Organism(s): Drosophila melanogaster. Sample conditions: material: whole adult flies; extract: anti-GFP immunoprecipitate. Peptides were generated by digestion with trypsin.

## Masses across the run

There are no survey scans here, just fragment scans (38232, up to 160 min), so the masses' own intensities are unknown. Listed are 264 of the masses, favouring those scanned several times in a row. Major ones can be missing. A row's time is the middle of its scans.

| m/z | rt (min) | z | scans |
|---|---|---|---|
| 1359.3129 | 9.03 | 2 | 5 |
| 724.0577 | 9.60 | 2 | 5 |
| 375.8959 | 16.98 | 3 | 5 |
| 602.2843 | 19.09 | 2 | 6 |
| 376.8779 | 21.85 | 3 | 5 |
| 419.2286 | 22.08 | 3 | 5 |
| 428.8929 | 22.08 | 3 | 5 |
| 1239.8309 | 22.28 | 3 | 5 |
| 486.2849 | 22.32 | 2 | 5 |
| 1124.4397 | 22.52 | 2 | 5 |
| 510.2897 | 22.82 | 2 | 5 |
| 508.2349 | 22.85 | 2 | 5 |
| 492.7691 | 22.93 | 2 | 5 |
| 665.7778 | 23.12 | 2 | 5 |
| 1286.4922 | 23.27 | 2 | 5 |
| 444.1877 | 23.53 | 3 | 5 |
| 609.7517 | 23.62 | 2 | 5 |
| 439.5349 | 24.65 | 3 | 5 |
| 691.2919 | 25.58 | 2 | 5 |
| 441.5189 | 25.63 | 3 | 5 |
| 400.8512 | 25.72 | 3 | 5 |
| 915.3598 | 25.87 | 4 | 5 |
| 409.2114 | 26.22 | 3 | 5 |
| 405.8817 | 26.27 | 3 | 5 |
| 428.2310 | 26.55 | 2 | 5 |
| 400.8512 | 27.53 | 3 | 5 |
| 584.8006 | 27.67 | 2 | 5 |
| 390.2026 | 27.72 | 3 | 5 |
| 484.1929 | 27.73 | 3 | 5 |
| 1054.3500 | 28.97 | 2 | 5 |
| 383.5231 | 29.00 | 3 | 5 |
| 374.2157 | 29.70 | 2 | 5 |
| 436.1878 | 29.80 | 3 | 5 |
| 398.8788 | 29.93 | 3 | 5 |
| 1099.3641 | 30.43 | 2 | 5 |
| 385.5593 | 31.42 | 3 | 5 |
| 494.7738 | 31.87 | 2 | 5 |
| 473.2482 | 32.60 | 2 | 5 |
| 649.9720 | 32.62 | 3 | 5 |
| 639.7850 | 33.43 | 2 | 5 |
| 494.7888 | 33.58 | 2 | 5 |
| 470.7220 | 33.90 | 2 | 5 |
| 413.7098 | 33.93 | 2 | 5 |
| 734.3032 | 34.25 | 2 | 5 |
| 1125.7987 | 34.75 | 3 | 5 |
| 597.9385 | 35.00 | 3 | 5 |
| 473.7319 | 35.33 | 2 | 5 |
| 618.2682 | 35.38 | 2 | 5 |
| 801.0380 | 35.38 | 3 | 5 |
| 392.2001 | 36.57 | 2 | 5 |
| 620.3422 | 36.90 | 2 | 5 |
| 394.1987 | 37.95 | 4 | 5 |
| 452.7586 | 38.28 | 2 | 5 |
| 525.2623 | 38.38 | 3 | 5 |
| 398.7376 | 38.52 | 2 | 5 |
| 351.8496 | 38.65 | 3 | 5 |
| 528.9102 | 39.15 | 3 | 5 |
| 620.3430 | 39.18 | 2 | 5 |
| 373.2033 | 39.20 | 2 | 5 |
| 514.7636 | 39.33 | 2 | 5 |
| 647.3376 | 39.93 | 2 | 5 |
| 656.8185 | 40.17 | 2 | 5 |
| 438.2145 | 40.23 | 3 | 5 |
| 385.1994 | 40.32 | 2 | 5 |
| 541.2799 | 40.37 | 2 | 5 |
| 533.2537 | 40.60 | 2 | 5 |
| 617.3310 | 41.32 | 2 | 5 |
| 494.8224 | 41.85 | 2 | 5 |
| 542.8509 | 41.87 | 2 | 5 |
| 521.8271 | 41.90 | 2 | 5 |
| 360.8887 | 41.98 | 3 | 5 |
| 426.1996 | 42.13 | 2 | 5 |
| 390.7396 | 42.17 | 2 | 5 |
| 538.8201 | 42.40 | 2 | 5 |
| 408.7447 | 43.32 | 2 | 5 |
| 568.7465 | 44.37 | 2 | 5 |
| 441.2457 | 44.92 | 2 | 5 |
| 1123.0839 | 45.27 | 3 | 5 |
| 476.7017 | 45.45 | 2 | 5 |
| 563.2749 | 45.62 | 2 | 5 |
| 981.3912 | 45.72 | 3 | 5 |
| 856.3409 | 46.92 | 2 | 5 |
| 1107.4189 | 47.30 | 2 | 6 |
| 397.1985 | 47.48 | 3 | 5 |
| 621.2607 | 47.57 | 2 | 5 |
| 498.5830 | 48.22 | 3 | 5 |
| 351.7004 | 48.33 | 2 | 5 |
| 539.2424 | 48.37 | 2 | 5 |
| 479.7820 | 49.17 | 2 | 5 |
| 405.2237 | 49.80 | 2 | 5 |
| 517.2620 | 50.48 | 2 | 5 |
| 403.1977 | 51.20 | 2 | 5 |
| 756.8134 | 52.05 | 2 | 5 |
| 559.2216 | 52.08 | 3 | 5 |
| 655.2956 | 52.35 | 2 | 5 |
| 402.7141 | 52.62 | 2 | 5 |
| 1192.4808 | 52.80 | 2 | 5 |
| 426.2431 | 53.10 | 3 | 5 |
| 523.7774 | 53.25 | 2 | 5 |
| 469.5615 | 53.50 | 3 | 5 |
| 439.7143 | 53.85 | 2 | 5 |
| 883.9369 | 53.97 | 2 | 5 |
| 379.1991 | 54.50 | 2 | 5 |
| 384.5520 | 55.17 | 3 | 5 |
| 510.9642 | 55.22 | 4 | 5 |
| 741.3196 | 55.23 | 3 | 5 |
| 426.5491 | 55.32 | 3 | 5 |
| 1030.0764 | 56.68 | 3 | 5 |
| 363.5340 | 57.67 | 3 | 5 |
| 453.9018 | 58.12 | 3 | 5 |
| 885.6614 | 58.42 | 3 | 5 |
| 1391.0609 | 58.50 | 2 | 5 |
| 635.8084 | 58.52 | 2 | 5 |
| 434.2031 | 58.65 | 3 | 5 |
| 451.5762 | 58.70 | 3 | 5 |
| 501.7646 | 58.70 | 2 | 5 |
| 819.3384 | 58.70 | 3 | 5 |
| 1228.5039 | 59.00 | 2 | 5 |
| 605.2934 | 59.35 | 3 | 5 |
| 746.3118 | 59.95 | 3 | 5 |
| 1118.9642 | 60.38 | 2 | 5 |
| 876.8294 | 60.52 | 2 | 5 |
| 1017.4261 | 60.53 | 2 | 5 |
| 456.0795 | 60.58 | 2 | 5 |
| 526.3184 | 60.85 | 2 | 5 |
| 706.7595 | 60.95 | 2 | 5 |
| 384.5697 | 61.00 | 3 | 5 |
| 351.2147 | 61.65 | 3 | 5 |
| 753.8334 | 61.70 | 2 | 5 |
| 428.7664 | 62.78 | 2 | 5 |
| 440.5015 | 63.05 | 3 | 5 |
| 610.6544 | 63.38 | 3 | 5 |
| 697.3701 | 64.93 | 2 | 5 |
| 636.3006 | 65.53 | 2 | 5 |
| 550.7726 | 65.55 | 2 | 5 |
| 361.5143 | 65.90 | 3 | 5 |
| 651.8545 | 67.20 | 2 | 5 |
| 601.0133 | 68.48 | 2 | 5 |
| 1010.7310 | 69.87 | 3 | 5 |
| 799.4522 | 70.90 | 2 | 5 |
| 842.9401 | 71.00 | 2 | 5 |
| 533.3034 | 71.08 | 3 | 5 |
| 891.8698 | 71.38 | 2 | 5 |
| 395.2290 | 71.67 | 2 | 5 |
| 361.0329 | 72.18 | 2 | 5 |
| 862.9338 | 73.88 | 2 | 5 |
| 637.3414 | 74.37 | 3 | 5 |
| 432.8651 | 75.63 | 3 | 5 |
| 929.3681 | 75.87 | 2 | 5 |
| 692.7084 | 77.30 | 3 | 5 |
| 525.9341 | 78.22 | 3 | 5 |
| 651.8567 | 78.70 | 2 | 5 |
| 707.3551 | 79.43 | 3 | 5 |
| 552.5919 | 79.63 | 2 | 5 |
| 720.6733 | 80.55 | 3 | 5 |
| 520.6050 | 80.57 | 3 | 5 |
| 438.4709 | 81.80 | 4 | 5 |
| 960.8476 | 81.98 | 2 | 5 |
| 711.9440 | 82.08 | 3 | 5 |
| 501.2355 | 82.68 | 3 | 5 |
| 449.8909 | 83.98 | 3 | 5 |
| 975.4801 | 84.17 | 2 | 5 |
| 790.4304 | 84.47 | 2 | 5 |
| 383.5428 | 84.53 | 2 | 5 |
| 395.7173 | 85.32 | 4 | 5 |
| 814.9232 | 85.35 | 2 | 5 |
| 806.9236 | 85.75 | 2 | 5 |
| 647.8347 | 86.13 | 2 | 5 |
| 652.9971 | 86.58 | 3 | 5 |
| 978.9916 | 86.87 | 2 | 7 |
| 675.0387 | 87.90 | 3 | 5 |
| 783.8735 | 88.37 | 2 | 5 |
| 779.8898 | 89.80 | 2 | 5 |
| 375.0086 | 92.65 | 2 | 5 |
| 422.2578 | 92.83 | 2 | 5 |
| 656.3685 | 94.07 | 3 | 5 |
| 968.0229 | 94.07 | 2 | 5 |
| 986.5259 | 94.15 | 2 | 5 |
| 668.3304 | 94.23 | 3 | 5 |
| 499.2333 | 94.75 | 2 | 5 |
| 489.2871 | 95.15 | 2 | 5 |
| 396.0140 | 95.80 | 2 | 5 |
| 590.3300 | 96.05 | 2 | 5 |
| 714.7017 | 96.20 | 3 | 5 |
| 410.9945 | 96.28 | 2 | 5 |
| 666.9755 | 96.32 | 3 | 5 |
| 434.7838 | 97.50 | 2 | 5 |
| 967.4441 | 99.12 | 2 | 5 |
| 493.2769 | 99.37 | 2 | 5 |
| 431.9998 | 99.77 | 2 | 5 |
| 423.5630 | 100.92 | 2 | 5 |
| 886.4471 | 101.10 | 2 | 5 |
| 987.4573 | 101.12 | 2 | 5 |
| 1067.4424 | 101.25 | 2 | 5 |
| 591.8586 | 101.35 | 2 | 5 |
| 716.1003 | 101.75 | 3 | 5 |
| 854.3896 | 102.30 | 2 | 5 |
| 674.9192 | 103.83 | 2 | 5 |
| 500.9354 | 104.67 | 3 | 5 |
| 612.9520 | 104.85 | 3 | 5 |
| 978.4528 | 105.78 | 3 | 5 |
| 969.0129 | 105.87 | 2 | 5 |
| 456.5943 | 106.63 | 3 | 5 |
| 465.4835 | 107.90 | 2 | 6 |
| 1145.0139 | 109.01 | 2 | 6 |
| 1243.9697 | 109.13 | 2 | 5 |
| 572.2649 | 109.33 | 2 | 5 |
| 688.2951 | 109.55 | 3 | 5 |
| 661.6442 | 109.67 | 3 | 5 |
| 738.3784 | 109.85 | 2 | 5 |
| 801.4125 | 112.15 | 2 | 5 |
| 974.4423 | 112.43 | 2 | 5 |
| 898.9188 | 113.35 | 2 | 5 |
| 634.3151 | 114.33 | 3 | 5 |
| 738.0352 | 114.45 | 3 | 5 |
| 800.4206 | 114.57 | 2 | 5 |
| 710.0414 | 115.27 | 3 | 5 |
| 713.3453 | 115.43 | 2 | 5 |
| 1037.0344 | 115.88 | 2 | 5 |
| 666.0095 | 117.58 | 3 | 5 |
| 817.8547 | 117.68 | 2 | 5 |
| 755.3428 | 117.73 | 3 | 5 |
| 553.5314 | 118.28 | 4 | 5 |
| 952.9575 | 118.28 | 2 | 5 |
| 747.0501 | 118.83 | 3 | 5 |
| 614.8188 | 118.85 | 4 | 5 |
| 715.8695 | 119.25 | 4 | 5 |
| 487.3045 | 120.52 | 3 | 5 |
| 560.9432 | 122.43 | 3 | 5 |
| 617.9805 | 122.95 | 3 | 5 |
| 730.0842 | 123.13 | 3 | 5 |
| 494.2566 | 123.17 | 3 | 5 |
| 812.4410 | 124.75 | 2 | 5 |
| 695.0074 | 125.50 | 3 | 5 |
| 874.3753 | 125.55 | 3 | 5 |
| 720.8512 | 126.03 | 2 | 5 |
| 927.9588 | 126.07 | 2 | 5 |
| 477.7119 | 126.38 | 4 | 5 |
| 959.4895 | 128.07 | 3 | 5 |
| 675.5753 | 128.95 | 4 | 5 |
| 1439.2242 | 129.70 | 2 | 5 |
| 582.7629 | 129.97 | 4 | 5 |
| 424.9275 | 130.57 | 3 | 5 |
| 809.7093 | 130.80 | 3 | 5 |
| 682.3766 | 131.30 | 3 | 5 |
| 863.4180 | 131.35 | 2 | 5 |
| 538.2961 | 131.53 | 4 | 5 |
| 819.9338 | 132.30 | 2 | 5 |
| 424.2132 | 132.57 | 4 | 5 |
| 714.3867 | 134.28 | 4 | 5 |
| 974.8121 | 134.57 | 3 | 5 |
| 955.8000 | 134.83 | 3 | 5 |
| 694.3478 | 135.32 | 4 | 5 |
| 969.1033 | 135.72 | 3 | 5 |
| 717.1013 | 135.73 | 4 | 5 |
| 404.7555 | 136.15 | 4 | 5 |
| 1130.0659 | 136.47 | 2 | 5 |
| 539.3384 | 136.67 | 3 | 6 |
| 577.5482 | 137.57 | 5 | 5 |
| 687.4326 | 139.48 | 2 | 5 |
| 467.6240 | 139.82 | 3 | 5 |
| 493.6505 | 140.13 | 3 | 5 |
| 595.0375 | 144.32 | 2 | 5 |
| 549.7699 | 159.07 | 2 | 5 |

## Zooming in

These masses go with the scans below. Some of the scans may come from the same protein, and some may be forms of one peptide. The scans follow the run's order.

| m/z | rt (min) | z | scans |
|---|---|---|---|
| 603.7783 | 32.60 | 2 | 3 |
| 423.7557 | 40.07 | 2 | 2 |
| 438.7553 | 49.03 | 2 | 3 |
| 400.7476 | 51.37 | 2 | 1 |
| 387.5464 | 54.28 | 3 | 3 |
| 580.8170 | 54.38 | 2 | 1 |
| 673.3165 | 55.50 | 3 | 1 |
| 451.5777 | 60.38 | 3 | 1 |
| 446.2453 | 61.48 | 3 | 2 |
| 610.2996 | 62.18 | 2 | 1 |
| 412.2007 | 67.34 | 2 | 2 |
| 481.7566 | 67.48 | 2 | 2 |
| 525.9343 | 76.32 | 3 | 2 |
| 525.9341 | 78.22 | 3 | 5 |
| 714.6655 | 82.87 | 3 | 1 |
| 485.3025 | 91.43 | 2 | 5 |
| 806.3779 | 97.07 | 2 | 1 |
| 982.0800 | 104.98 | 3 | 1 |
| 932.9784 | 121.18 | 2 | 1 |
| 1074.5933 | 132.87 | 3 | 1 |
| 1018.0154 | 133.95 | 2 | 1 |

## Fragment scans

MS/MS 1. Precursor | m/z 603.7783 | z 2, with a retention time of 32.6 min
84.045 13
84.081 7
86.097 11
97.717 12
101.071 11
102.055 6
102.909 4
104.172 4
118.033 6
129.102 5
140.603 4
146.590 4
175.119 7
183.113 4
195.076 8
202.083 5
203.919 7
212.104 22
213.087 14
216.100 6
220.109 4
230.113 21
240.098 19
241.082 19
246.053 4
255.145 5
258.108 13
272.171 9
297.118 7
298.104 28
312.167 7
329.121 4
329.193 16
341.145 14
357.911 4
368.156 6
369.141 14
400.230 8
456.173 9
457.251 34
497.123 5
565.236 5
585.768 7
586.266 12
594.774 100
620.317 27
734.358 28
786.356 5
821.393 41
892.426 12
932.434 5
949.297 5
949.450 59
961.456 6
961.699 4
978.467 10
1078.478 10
Peak assignments: 175.119 [y1 +R]; 272.171 [y2 +P]; 329.193 [y3 +G]; 400.230 [y4 +A]; 457.251 [y5 +G]; 620.317 [y6 +Y]; 734.358 [y7 +N]; 821.393 [y8 +S]; 892.426 [y9 +A]; 949.450 [y10 +G]; 258.108 [b2 +QE]; 255.145 [y2-17]; 312.167 [y3-17]; 240.098 [b2-18]; 241.082 [b2-17]; 297.118 [b3-18]; 298.104 [b3-17]; 368.156 [b4-18]; 369.141 [b4-17]; 456.173 [b5-17]; 101.071 [a1]; 230.113 [a2]; 594.774 [precursor-18^2]; 202.083 [int(SN)]; 216.100 [int(GAS)]; 84.045 [imm(E-18)]; 102.055 [imm(E)]
Best hit: QEGASNYGAGPR (near certain)
Protein: Heterogeneous nuclear ribonucleoprotein 27C (Hrb27C, P48809)

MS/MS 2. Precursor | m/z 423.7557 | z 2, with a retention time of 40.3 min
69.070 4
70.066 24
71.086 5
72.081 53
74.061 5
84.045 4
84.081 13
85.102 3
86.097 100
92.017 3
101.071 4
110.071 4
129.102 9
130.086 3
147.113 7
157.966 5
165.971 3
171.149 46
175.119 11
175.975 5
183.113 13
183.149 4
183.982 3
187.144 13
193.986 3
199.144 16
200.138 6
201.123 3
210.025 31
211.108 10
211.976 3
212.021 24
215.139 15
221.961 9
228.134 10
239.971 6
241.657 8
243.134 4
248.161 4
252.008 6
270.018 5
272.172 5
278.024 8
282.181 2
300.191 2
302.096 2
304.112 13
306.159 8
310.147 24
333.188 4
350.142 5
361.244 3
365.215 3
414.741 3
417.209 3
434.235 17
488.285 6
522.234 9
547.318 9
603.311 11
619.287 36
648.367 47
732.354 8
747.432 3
Peak assignments: 175.119 [y1 +R]; 333.188 [y3 +GT]; 434.235 [y4 +T]; 547.318 [y5 +I]; 648.367 [y6 +T]; 747.432 [y7 +V]; 199.144 [b2 +VV]; 300.191 [b3 +T]; 417.209 [y4-17]; 365.215 [y7-18^2]; 282.181 [b3-18]; 171.149 [a2]; 183.113 [int(VT-18)]; 187.144 [int(TI-28)]; 201.123 [int(VT)]; 215.139 [int(TI)]; 72.081 [imm(V)]; 74.061 [imm(T)]; 86.097 [imm(L/I)]
Best hit: VVTITGTR (near certain)
Protein: Large ribosomal subunit protein uL6 (RpL9, P50882)

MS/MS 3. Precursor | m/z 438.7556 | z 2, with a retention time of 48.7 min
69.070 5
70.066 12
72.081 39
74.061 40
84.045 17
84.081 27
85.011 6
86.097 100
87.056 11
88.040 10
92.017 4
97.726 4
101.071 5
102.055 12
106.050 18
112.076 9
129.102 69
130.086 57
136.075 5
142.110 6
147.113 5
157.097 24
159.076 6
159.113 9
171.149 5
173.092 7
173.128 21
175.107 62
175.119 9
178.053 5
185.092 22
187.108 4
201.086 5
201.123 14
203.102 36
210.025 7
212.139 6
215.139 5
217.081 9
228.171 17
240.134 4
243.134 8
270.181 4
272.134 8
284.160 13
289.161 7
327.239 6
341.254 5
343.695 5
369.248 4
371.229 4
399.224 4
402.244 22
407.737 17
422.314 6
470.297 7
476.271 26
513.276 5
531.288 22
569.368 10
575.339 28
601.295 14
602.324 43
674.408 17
Peak assignments: 106.050 [y1 +S]; 476.271 [y4 +KLE]; 575.339 [y5 +V]; 674.408 [y6 +V]; 203.102 [b2 +TT]; 88.040 [y1-18]; 217.081 [y2-18]; 185.092 [b2-18]; 284.160 [b3-18]; 74.061 [a1]; 175.107 [a2]; 173.128 [int(TV-28)]; 201.123 [int(TV)]; 215.139 [int(LE-28)]; 228.171 [int(VK)]; 243.134 [int(LE)]; 327.239 [int(VVK)]; 341.254 [int(VKL)]; 371.229 [int(KLE)]; 470.297 [int(VKLE)]; 72.081 [imm(V)]; 84.045 [imm(E-18)]; 84.081 [imm(K-17)]; 86.097 [imm(L/I)]; 102.055 [imm(E)]
Best hit: TTVVKLES (near certain)
Protein: Large ribosomal subunit protein uL6 (RpL9, P50882)

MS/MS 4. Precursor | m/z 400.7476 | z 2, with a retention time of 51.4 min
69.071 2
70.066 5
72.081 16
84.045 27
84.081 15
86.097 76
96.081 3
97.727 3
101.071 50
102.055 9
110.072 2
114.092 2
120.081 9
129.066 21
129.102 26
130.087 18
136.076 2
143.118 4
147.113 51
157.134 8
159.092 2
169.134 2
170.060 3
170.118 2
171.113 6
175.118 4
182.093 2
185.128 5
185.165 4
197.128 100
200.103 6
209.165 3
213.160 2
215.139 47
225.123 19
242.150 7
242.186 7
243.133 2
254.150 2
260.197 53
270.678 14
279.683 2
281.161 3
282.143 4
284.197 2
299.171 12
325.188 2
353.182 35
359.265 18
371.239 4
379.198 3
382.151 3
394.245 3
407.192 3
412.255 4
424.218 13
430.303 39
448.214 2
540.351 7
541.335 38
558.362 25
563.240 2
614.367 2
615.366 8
Peak assignments: 147.113 [y1 +K]; 260.197 [y2 +L]; 359.265 [y3 +V]; 430.303 [y4 +A]; 558.362 [y5 +Q]; 279.683 [y5^2]; 243.133 [b2 +EI]; 129.102 [y1-18]; 130.087 [y1-17]; 242.186 [y2-18]; 541.335 [y5-17]; 225.123 [b2-18]; 353.182 [b3-18]; 424.218 [b4-18]; 102.055 [a1]; 215.139 [a2]; 143.118 [int(AV-28)]; 171.113 [int(AV)]; 185.165 [int(VL-28)]; 200.103 [int(QA)]; 213.160 [int(VL)]; 242.150 [int(IQ)]; 284.197 [int(AVL)]; 299.171 [int(QAV)]; 412.255 [int(IQAV)]; 72.081 [imm(V)]; 84.045 [imm(E-18)]; 84.081 [imm(K-17)]; 86.097 [imm(L/I)]; 101.071 [imm(Q)]
Best hit: EIQAVLK (near certain)
Protein: LD45195p (Non2, Q9VZY0)

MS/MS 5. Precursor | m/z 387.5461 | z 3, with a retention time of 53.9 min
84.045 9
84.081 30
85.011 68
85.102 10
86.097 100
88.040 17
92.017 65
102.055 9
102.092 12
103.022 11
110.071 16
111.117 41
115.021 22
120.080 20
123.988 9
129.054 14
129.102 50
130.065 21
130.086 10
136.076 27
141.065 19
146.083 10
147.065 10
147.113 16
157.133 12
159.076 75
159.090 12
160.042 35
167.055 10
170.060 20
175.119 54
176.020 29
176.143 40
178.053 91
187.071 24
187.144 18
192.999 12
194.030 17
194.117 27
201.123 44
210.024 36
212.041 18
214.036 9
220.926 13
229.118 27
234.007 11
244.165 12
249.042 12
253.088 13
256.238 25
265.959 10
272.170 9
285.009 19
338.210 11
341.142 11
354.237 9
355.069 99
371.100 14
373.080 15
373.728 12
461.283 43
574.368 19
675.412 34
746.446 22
Peak assignments: 175.119 [y1 +R]; 461.283 [y4 +SAK]; 574.368 [y5 +I]; 675.412 [y6 +T]; 338.210 [y6^2]; 746.446 [y7 +A]; 373.728 [y7^2]; 187.071 [b2 +DA]; 88.040 [a1]; 159.076 [a2]; 84.081 [imm(K-17)]; 86.097 [imm(L/I)]
Best hit: DADLATISAKR (near certain)
Protein: LD45195p (Non2, Q9VZY0)

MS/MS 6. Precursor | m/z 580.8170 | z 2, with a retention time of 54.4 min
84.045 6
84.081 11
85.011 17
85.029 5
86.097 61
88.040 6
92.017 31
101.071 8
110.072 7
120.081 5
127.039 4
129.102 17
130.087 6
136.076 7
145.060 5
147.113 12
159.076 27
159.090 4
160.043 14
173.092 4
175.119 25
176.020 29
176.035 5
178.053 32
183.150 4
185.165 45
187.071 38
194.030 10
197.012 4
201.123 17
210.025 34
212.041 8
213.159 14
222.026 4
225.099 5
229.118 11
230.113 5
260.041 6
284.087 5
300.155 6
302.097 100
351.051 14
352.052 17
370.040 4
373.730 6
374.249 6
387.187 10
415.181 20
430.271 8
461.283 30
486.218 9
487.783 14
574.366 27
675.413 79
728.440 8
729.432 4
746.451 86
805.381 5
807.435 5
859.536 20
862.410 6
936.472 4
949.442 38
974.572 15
The same neutral mass as scan 5, in a different charge state and at about the same time. Recurring here: that scan's b2, y1, y4, y5, y6, y7 and y7^2.
Peak assignments: 175.119 [y1 +R]; 374.249 [y3 +AK]; 461.283 [y4 +S]; 574.366 [y5 +I]; 675.413 [y6 +T]; 746.451 [y7 +A]; 373.730 [y7^2]; 859.536 [y8 +L]; 430.271 [y8^2]; 487.783 [y9^2 +D]; 187.071 [b2 +DA]; 302.097 [b3 +D]; 415.181 [b4 +L]; 486.218 [b5 +A]; 728.440 [y7-18]; 284.087 [b3-18]; 88.040 [a1]; 159.076 [a2]; 387.187 [a4]; 173.092 [int(AT)]; 201.123 [int(IS)]; 229.118 [int(DL)]; 300.155 [int(ADL)]; 84.081 [imm(K-17)]; 86.097 [imm(L/I)]
Best hit: DADLATISAKR (near certain)
Protein: LD45195p (Non2, Q9VZY0)

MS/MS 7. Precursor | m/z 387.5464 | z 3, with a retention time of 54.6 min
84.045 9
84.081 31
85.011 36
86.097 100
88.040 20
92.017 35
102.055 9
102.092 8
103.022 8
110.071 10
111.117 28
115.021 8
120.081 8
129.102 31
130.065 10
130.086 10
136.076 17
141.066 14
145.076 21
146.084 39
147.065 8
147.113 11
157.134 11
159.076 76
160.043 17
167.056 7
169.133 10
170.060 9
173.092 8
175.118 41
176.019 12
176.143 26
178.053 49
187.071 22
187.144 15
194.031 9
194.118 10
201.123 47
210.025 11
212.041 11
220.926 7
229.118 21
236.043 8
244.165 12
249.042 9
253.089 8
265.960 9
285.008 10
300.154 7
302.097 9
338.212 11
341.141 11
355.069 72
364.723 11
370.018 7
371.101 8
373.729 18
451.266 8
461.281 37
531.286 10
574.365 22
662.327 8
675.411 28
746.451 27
Same precursor as scan 5. Shared peaks include scan 5's b2, y1, y4, y5, y6, y6^2, y7 and y7^2.
Peak assignments: 175.118 [y1 +R]; 461.281 [y4 +SAK]; 574.365 [y5 +I]; 675.411 [y6 +T]; 338.212 [y6^2]; 746.451 [y7 +A]; 373.729 [y7^2]; 187.071 [b2 +DA]; 302.097 [b3 +D]; 364.723 [y7-18^2]; 88.040 [a1]; 159.076 [a2]; 300.154 [int(ADL)]; 84.081 [imm(K-17)]; 86.097 [imm(L/I)]
Best hit: DADLATISAKR (near certain)
Protein: LD45195p (Non2, Q9VZY0)

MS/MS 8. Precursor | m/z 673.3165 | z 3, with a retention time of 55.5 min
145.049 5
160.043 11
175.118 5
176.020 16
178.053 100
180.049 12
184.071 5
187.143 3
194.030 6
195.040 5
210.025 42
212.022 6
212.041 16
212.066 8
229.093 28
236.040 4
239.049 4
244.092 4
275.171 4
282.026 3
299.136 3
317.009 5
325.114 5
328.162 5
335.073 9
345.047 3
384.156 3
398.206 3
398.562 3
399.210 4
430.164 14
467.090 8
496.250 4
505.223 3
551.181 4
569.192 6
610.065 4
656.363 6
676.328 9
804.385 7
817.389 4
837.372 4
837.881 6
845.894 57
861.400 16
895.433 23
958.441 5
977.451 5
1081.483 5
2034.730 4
Peak assignments: 175.118 [y1 +R]; 676.328 [y6]; 804.385 [y8 +GA]; 861.400 [y9 +G]; 1081.483 [y11 +GY]; 817.389 [y16^2]; 845.894 [y17^2 +G]; 895.433 [y18^2 +V]; 229.093 [b2 +NN]; 328.162 [b3 +V]; 837.372 [y17-17^2]; 212.066 [b2-17]; 977.451 [b10-17]; 837.881 [y17-17^2 M+1]
Best hit: NNVGNRPGQGYGGAANNAMR (very likely)
Protein: U6 snRNA-associated Sm-like protein LSm4 (CG5356, Q9VKW8)

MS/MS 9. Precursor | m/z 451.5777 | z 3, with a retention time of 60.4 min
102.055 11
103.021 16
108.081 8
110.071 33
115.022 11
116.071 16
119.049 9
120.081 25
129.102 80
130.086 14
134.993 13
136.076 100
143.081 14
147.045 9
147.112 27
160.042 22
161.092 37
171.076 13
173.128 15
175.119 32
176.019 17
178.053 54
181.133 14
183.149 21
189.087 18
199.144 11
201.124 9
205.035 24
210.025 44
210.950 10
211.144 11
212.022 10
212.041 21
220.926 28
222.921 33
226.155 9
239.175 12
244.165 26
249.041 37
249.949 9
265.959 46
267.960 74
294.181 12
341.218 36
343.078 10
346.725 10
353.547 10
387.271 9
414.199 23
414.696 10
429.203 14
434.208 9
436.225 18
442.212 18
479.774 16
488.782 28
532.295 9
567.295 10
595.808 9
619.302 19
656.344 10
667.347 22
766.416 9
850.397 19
Peak assignments: no ion series assigned
Best hit: not identified

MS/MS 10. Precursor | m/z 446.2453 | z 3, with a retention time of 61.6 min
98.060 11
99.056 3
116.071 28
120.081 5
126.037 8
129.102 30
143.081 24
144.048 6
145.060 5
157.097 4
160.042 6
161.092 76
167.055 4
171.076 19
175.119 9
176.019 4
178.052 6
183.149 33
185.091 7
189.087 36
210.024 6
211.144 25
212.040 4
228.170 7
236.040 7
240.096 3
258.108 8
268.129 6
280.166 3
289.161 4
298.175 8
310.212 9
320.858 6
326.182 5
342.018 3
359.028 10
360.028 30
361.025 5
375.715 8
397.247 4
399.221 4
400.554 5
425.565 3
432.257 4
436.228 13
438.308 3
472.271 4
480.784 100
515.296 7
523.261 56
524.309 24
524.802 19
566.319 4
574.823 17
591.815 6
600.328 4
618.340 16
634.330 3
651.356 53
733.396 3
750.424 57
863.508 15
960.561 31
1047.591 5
Peak assignments: 175.119 [y1 +R]; 289.161 [y2 +N]; 436.228 [y3 +F]; 523.261 [y4 +S]; 651.356 [y5 +K]; 326.182 [y5^2]; 750.424 [y6 +V]; 375.715 [y6^2]; 863.508 [y7 +I]; 432.257 [y7^2]; 960.561 [y8 +P]; 480.784 [y8^2]; 1047.591 [y9 +S]; 574.823 [y10^2 +T]; 618.340 [y11^2 +S]; 189.087 [b2 +TS]; 634.330 [y5-17]; 733.396 [y6-17]; 472.271 [y8-17^2]; 515.296 [y9-18^2]; 171.076 [b2-18]; 399.221 [b8-17^2]; 161.092 [a2]; 157.097 [int(SP-28)]; 183.149 [int(PI-28)]; 185.091 [int(SP)]; 211.144 [int(PI)]; 228.170 [int(VK)]; 280.166 [int(SPI-18)]; 298.175 [int(SPI)]; 310.212 [int(PIV)]; 397.247 [int(SPIV)]; 438.308 [int(PIVK)]; 120.081 [imm(F)]
Best hit: TSTSPIVKSFNR (near certain)

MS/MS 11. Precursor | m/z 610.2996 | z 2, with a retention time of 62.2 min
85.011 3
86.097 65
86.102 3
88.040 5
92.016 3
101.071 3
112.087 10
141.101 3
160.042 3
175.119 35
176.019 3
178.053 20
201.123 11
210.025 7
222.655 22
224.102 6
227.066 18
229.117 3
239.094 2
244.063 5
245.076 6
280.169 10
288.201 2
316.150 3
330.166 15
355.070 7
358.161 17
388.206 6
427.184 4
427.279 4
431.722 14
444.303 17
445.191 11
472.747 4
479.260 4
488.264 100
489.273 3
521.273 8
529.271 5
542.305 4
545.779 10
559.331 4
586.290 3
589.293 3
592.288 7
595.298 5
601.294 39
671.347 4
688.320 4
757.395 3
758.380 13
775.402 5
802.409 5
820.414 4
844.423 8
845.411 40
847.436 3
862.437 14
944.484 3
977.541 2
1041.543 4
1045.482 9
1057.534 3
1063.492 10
Peak assignments: 175.119 [y1 +R]; 444.303 [y3 +LR]; 559.331 [y4 +D]; 775.402 [y6 +SE]; 388.206 [y6^2]; 862.437 [y7 +S]; 431.722 [y7^2]; 488.264 [y8^2 +I]; 545.779 [y9^2 +D]; 245.076 [b2 +(+42.01)-SD]; 358.161 [b3 +I]; 445.191 [b4 +S]; 1045.482 [b9]; 427.279 [y3-17]; 542.305 [y4-17]; 671.347 [y5-17]; 757.395 [y6-18]; 758.380 [y6-17]; 844.423 [y7-18]; 845.411 [y7-17]; 479.260 [y8-18^2]; 227.066 [b2-18]; 427.184 [b4-18]; 330.166 [a3]; 601.294 [precursor-18^2]; 201.123 [int(IS)]; 229.117 [int(DI)]; 316.150 [int(DIS)]; 86.097 [imm(L/I)]; 88.040 [imm(D)]; 112.087 [imm(R-17)]
Best hit: (+42.01)-SDISSEDLRR (near certain)
Protein: LD45195p (Non2, Q9VZY0)

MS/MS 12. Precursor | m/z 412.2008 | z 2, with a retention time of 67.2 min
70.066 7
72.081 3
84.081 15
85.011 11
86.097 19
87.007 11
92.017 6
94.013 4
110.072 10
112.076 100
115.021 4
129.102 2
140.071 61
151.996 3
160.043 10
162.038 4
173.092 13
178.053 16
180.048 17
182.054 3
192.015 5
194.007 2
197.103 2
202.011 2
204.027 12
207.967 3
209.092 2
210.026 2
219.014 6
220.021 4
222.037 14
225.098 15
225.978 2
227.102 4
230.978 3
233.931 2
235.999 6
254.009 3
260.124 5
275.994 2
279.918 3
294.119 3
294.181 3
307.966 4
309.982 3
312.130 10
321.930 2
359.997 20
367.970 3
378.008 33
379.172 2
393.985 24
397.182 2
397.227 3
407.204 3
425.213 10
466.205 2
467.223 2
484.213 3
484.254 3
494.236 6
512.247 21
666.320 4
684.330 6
Peak assignments: no ion series assigned
Best hit: no reliable match

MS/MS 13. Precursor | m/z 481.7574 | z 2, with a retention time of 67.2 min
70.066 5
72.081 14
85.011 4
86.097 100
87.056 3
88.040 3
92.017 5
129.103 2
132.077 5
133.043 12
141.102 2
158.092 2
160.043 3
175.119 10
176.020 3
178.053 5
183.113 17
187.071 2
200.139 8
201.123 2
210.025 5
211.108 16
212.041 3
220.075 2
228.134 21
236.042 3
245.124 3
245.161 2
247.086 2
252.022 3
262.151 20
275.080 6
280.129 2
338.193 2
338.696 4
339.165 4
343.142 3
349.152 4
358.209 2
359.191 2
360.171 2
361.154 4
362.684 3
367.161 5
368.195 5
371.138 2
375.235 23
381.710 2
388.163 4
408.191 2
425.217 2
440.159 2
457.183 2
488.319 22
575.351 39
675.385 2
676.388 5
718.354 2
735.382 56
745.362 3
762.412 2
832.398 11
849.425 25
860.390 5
Peak assignments: 175.119 [y1 +R]; 262.151 [y2 +S]; 375.235 [y3 +L]; 488.319 [y4 +L]; 575.351 [y5 +S]; 735.382 [y6 +C(+57.02)]; 368.195 [y6^2]; 849.425 [y7 +N]; 425.217 [y7^2]; 228.134 [b2 +LN]; 388.163 [b3 +C(+57.02)]; 158.092 [y1-17]; 245.124 [y2-17]; 358.209 [y3-17]; 718.354 [y6-17]; 359.191 [y6-18^2]; 832.398 [y7-17]; 211.108 [b2-17]; 371.138 [b3-17]; 457.183 [b4-18]; 200.139 [a2]; 360.171 [a3]; 183.113 [int(SL-18)]; 201.123 [int(SL)]; 247.086 [int(NC(+57.02)-28)]; 275.080 [int(NC(+57.02))]; 343.142 [int(C(+57.02)SL-18)]; 361.154 [int(C(+57.02)SL)]; 86.097 [imm(L/I)]; 87.056 [imm(N)]; 133.043 [imm(C(cam))]
Best hit: LNC(+57.02)SLLSR (near certain)
Protein: LD45195p (Non2, Q9VZY0)

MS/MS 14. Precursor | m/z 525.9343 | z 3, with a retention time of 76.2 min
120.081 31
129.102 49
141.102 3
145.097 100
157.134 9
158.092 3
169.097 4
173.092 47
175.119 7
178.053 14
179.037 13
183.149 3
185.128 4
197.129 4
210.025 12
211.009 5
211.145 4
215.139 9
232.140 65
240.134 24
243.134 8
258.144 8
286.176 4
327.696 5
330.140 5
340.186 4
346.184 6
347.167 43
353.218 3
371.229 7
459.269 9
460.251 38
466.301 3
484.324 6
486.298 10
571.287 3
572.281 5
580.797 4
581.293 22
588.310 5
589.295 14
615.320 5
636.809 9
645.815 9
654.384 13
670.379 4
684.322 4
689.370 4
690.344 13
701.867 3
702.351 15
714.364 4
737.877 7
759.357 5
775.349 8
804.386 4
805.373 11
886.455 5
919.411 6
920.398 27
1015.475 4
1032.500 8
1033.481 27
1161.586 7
Peak assignments: 175.119 [y1 +R]; 232.140 [y2 +G]; 460.251 [y4 +EV]; 589.295 [y5 +E]; 158.092 [y1-17]; 571.287 [y5-18]
Best hit: REVGSGKWSEEVGR (very likely)
Protein: trypsin (EG:9D2.4, O76920)
Probably mixed in: TAIEKLDDTELNGR (3+, m/z 525.61): 173.092 [b2]; 286.176 [b3]; 346.184 [y3]; 459.269 [y4]; 588.310 [y5]; 804.386 [y7]; 886.455 [b8]; 919.411 [y8]; 1032.500 [y9]

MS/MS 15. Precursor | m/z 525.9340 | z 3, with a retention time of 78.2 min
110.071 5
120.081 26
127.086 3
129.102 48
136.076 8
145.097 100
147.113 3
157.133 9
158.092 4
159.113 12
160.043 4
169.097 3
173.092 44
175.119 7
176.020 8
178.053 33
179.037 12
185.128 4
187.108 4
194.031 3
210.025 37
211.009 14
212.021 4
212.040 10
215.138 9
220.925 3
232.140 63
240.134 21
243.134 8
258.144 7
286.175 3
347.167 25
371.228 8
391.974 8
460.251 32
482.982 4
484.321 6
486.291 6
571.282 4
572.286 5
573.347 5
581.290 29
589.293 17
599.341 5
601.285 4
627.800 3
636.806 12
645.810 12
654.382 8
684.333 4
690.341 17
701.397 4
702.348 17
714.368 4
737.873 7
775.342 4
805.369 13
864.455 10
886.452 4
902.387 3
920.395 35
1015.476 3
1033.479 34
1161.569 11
Same precursor as scan 14, but 2 min later. The peaks in common include that scan's y1, y2, y4 and y5.
Peak assignments: 175.119 [y1 +R]; 232.140 [y2 +G]; 460.251 [y4 +EV]; 589.293 [y5 +E]; 158.092 [y1-17]; 571.282 [y5-18]
Best hit: REVGSGKWSEEVGR (very likely)
Protein: trypsin (EG:9D2.4, O76920)

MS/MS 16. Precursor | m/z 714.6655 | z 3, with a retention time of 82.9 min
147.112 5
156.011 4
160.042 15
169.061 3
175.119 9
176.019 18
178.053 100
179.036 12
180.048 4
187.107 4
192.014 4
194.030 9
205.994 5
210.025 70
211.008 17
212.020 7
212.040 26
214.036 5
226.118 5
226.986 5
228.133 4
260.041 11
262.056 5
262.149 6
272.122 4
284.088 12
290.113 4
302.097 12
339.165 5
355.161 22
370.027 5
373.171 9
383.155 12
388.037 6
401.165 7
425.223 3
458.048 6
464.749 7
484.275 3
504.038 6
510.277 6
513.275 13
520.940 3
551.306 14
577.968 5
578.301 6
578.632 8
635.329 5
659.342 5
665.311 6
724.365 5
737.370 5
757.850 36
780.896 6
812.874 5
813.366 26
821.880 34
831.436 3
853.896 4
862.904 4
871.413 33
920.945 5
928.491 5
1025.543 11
Peak assignments: 175.119 [y1 +R]; 551.306 [y4 +GYR]; 737.370 [y6 +AD]; 665.311 [y11^2]; 757.850 [y13^2 +GQ]; 821.880 [y14^2 +Q]; 871.413 [y15^2 +V]; 920.945 [y16^2 +V]; 302.097 [b3 +EGD]; 401.165 [b4 +V]; 813.366 [b8]; 812.874 [y14-18^2]; 862.904 [y15-17^2]; 169.061 [b2-18]; 284.088 [b3-18]; 383.155 [b4-18]; 373.171 [a4]; 272.122 [int(GDV)]
Best hit: EGDVVQGQYSLNDADGYRR (very likely)
Protein: RE04513p (Ccp84Ag, Q8MRD2)

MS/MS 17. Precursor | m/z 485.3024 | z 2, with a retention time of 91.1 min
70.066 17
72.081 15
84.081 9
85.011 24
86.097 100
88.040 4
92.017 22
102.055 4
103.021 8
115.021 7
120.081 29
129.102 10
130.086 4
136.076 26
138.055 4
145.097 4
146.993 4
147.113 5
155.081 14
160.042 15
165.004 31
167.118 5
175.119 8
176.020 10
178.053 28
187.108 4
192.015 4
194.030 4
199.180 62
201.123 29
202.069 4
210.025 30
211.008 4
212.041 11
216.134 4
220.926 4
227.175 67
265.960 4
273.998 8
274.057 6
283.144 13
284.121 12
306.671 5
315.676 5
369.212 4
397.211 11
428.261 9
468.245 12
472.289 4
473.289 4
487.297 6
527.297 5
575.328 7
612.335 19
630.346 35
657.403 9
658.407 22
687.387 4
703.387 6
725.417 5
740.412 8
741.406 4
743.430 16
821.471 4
Peak assignments: 630.346 [y5]; 743.430 [y6 +L]; 227.175 [b2 +LL]; 725.417 [b6]; 612.335 [y5-18]; 821.471 [b7-17]; 199.180 [a2]; 86.097 [imm(L/I)]; 102.055 [imm(E)]
Best hit: LLLQQELL (long shot); or LLLQQEII (long shot)
I/L variants: identical fragment masses.
Protein: Alpha-N-acetylglucosaminidase (Naglu, Q9VLL5), if the peptide is right

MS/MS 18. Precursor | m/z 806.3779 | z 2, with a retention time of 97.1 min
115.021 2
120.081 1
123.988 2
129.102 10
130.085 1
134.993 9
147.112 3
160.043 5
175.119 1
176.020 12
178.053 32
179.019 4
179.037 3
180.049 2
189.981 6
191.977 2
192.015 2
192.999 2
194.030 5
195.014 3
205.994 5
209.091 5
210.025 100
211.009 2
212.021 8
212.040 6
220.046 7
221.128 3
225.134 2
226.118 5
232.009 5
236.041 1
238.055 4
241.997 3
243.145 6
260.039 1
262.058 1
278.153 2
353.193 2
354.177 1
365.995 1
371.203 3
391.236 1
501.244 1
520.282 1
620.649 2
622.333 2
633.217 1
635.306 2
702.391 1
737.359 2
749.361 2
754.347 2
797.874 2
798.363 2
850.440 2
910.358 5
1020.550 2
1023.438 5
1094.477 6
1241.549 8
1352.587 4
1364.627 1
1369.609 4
Peak assignments: 147.112 [y1 +K]; 278.153 [y2 +M]; 391.236 [y3 +L]; 520.282 [y4 +E]; 635.306 [y5 +D]; 910.358 [y7 +C(+57.02)D]; 1023.438 [y8 +I]; 1094.477 [y9 +A]; 1241.549 [y10 +F]; 1369.609 [y11 +Q]; 749.361 [y12^2 +K]; 243.145 [b2 +NK]; 371.203 [b3 +Q]; 702.391 [b6 +FAI]; 129.102 [y1-18]; 130.085 [y1-17]; 1352.587 [y11-17]; 225.134 [b2-18]; 226.118 [b2-17]; 353.193 [b3-18]; 354.177 [b3-17]; 501.244 [b4-17]; 120.081 [imm(F)]
Best hit: NKQFAIC(+57.02)DDELMK (near certain)
Protein: LD45195p (Non2, Q9VZY0)

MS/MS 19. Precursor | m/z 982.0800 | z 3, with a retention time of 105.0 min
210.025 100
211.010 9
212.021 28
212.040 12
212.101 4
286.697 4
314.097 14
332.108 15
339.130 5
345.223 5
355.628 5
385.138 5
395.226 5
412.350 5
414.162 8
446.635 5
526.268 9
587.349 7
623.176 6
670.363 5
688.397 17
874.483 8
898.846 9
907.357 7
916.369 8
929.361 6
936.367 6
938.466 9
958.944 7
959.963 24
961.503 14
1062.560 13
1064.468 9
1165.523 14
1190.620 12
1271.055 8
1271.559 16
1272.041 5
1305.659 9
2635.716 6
Peak assignments: no ion series assigned
Best hit: unidentified

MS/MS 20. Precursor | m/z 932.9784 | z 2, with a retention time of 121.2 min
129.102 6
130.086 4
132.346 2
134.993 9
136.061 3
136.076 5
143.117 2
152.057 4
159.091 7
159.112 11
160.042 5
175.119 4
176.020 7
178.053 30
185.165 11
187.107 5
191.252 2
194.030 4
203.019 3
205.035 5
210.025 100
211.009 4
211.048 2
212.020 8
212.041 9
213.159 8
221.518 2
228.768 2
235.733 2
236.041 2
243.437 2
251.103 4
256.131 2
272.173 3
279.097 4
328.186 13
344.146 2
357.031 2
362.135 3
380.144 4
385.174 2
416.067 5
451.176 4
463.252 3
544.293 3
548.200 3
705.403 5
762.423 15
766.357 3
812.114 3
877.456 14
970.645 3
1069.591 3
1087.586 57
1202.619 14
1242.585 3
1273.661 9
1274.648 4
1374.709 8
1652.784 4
Peak assignments: 175.119 [y1 +R]; 705.403 [y6]; 762.423 [y7 +G]; 877.456 [y8 +N(+0.98)]; 1087.586 [y10 +PI]; 544.293 [y10^2]; 1202.619 [y11 +D]; 1273.661 [y12 +A]; 1374.709 [y13 +T]; 1652.784 [y15 +DY]; 213.159 [b2 +IV]; 328.186 [b3 +D]; 185.165 [a2]; 362.135 [int(DYT-18)]; 380.144 [int(DYT)]; 385.174 [int(TADP)]; 136.076 [imm(Y)]
Best hit: IVDYTADPIN(+0.98)GFNAVVR (near certain)
Protein: RE04513p (Ccp84Ag, Q8MRD2)

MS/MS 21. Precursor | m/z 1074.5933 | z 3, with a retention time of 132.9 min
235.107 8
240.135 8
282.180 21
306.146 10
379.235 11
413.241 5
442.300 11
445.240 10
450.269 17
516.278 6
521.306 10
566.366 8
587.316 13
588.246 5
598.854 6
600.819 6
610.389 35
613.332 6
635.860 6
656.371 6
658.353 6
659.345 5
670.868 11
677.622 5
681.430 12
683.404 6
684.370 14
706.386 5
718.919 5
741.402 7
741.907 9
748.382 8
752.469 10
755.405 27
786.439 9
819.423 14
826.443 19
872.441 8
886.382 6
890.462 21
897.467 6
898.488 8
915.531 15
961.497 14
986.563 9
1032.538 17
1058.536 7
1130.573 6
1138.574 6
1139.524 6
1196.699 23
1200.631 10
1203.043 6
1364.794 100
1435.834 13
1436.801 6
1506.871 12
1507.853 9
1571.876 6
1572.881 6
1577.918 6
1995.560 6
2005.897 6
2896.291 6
Peak assignments: 442.300 [y4]; 610.389 [y6 +PA]; 681.430 [y7 +A]; 752.469 [y8 +A]; 915.531 [y9 +Y]; 986.563 [y10 +A]; 1196.699 [y12 +PL]; 598.854 [y12^2]; 1364.794 [y14 +PA]; 1435.834 [y15 +A]; 1506.871 [y16 +A]; 1577.918 [y17 +A]; 240.135 [b3 +AAP]; 656.371 [b7]; 819.423 [b8 +Y]; 890.462 [b9 +A]; 961.497 [b10 +A]; 1032.538 [b11 +A]; 1200.631 [b13 +PA]; 898.488 [y9-17]; 872.441 [b9-18]; 235.107 [int(YA)]; 282.180 [int(APL)]; 306.146 [int(YAA)]; 379.235 [int(PAPL)]; 413.241 [int(PLTT)]; 450.269 [int(PAPLA)]; 516.278 [int(PLAYA)]; 587.316 [int(PLAYAA)]; 613.332 [int(PAPLAY)]
Best hit: AAPLTTTYAAAPAPLAYAAAPAPLAYAAPAPVVK (near certain)
Protein: RE04513p (Ccp84Ag, Q8MRD2)

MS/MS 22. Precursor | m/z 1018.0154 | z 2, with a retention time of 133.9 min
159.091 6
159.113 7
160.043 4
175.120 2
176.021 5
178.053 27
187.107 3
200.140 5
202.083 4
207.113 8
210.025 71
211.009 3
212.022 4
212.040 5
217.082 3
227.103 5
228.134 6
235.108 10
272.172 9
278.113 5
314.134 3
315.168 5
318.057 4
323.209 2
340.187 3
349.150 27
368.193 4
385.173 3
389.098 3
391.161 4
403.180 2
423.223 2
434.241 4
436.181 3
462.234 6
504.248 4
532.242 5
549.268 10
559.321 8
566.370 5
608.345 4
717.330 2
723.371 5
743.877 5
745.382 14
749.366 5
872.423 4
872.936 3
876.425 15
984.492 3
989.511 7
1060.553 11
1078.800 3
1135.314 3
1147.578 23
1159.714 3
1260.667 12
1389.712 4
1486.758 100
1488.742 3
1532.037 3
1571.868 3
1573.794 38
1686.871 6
Peak assignments: 175.120 [y1 +R]; 272.172 [y2 +P]; 559.321 [y5 +SSL]; 745.382 [y7 +GE]; 876.425 [y8 +M]; 989.511 [y9 +L]; 1060.553 [y10 +A]; 1147.578 [y11 +S]; 1260.667 [y12 +L]; 1389.712 [y13 +E]; 1486.758 [y14 +P]; 743.877 [y14^2]; 1573.794 [y15 +S]; 1686.871 [y16 +L]; 235.108 [b2 +AY]; 349.150 [b3 +N]; 462.234 [b4 +L]; 549.268 [b5 +S]; 532.242 [b5-17]; 207.113 [a2]; 434.241 [a4]; 200.140 [int(NL-28)]; 217.082 [int(ES)]; 227.103 [int(PE)]; 228.134 [int(NL)]; 278.113 [int(YN)]; 314.134 [int(SPE)]; 315.168 [int(NLS)]; 340.187 [int(PEL)]
Best hit: AYNLSPELSALMGESSLPR (near certain)
Protein: LD45195p (Non2, Q9VZY0)

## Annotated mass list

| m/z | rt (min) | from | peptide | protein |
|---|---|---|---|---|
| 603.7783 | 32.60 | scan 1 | QEGASNYGAGPR | Hrb27C |
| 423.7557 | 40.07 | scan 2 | VVTITGTR | RpL9 |
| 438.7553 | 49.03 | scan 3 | TTVVKLES | RpL9 |
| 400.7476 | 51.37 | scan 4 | EIQAVLK | Non2 |
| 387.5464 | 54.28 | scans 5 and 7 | DADLATISAKR | Non2 |
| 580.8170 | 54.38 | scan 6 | DADLATISAKR | Non2 |
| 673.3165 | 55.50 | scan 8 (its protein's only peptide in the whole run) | NNVGNRPGQGYGGAANNAMR | U6 snRNA-associated Sm-like protein LSm4 (Q9VKW8) (rests on one peptide) |
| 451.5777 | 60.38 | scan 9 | not assigned | - |
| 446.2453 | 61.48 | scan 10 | TSTSPIVKSFNR | - |
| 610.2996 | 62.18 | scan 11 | (+42.01)-SDISSEDLRR | Non2 |
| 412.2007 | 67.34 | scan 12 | not assigned | - |
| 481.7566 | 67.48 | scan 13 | LNC(+57.02)SLLSR | Non2 |
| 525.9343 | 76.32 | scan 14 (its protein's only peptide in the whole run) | REVGSGKWSEEVGR | EG:9D2.4 (rests on one peptide) |
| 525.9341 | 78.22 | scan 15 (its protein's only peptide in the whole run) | REVGSGKWSEEVGR | EG:9D2.4 (rests on one peptide) |
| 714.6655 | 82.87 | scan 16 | EGDVVQGQYSLNDADGYRR | Ccp84Ag |
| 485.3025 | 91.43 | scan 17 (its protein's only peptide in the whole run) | LLLQQELL (only a guess) | Naglu, if the peptide is right (rests on one peptide) |
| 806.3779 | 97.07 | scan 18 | NKQFAIC(+57.02)DDELMK | Non2 |
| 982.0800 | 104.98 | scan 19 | not assigned | - |
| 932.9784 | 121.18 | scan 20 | IVDYTADPIN(+0.98)GFNAVVR | Ccp84Ag |
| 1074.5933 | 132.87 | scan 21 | AAPLTTTYAAAPAPLAYAAAPAPLAYAAPAPVVK | Ccp84Ag |
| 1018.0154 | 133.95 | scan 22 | AYNLSPELSALMGESSLPR | Non2 |

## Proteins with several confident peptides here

- Scans 2 and 3: 2 peptides of Large ribosomal subunit protein uL6 (RpL9, P50882). These scans cover residues 24-31 and 183-190 of its 190 residues.
- Scans 4, 5, 6, 7, 11, 13, 18 and 22: 6 peptides of LD45195p (Non2, Q9VZY0). These scans cover residues 2-29, 38-45, 171-189 and 210-222 of its 244 residues.
- Scans 16, 20 and 21: 3 peptides of RE04513p (Ccp84Ag, Q8MRD2). These scans cover residues 79-114 and 148-181 of its 206 residues.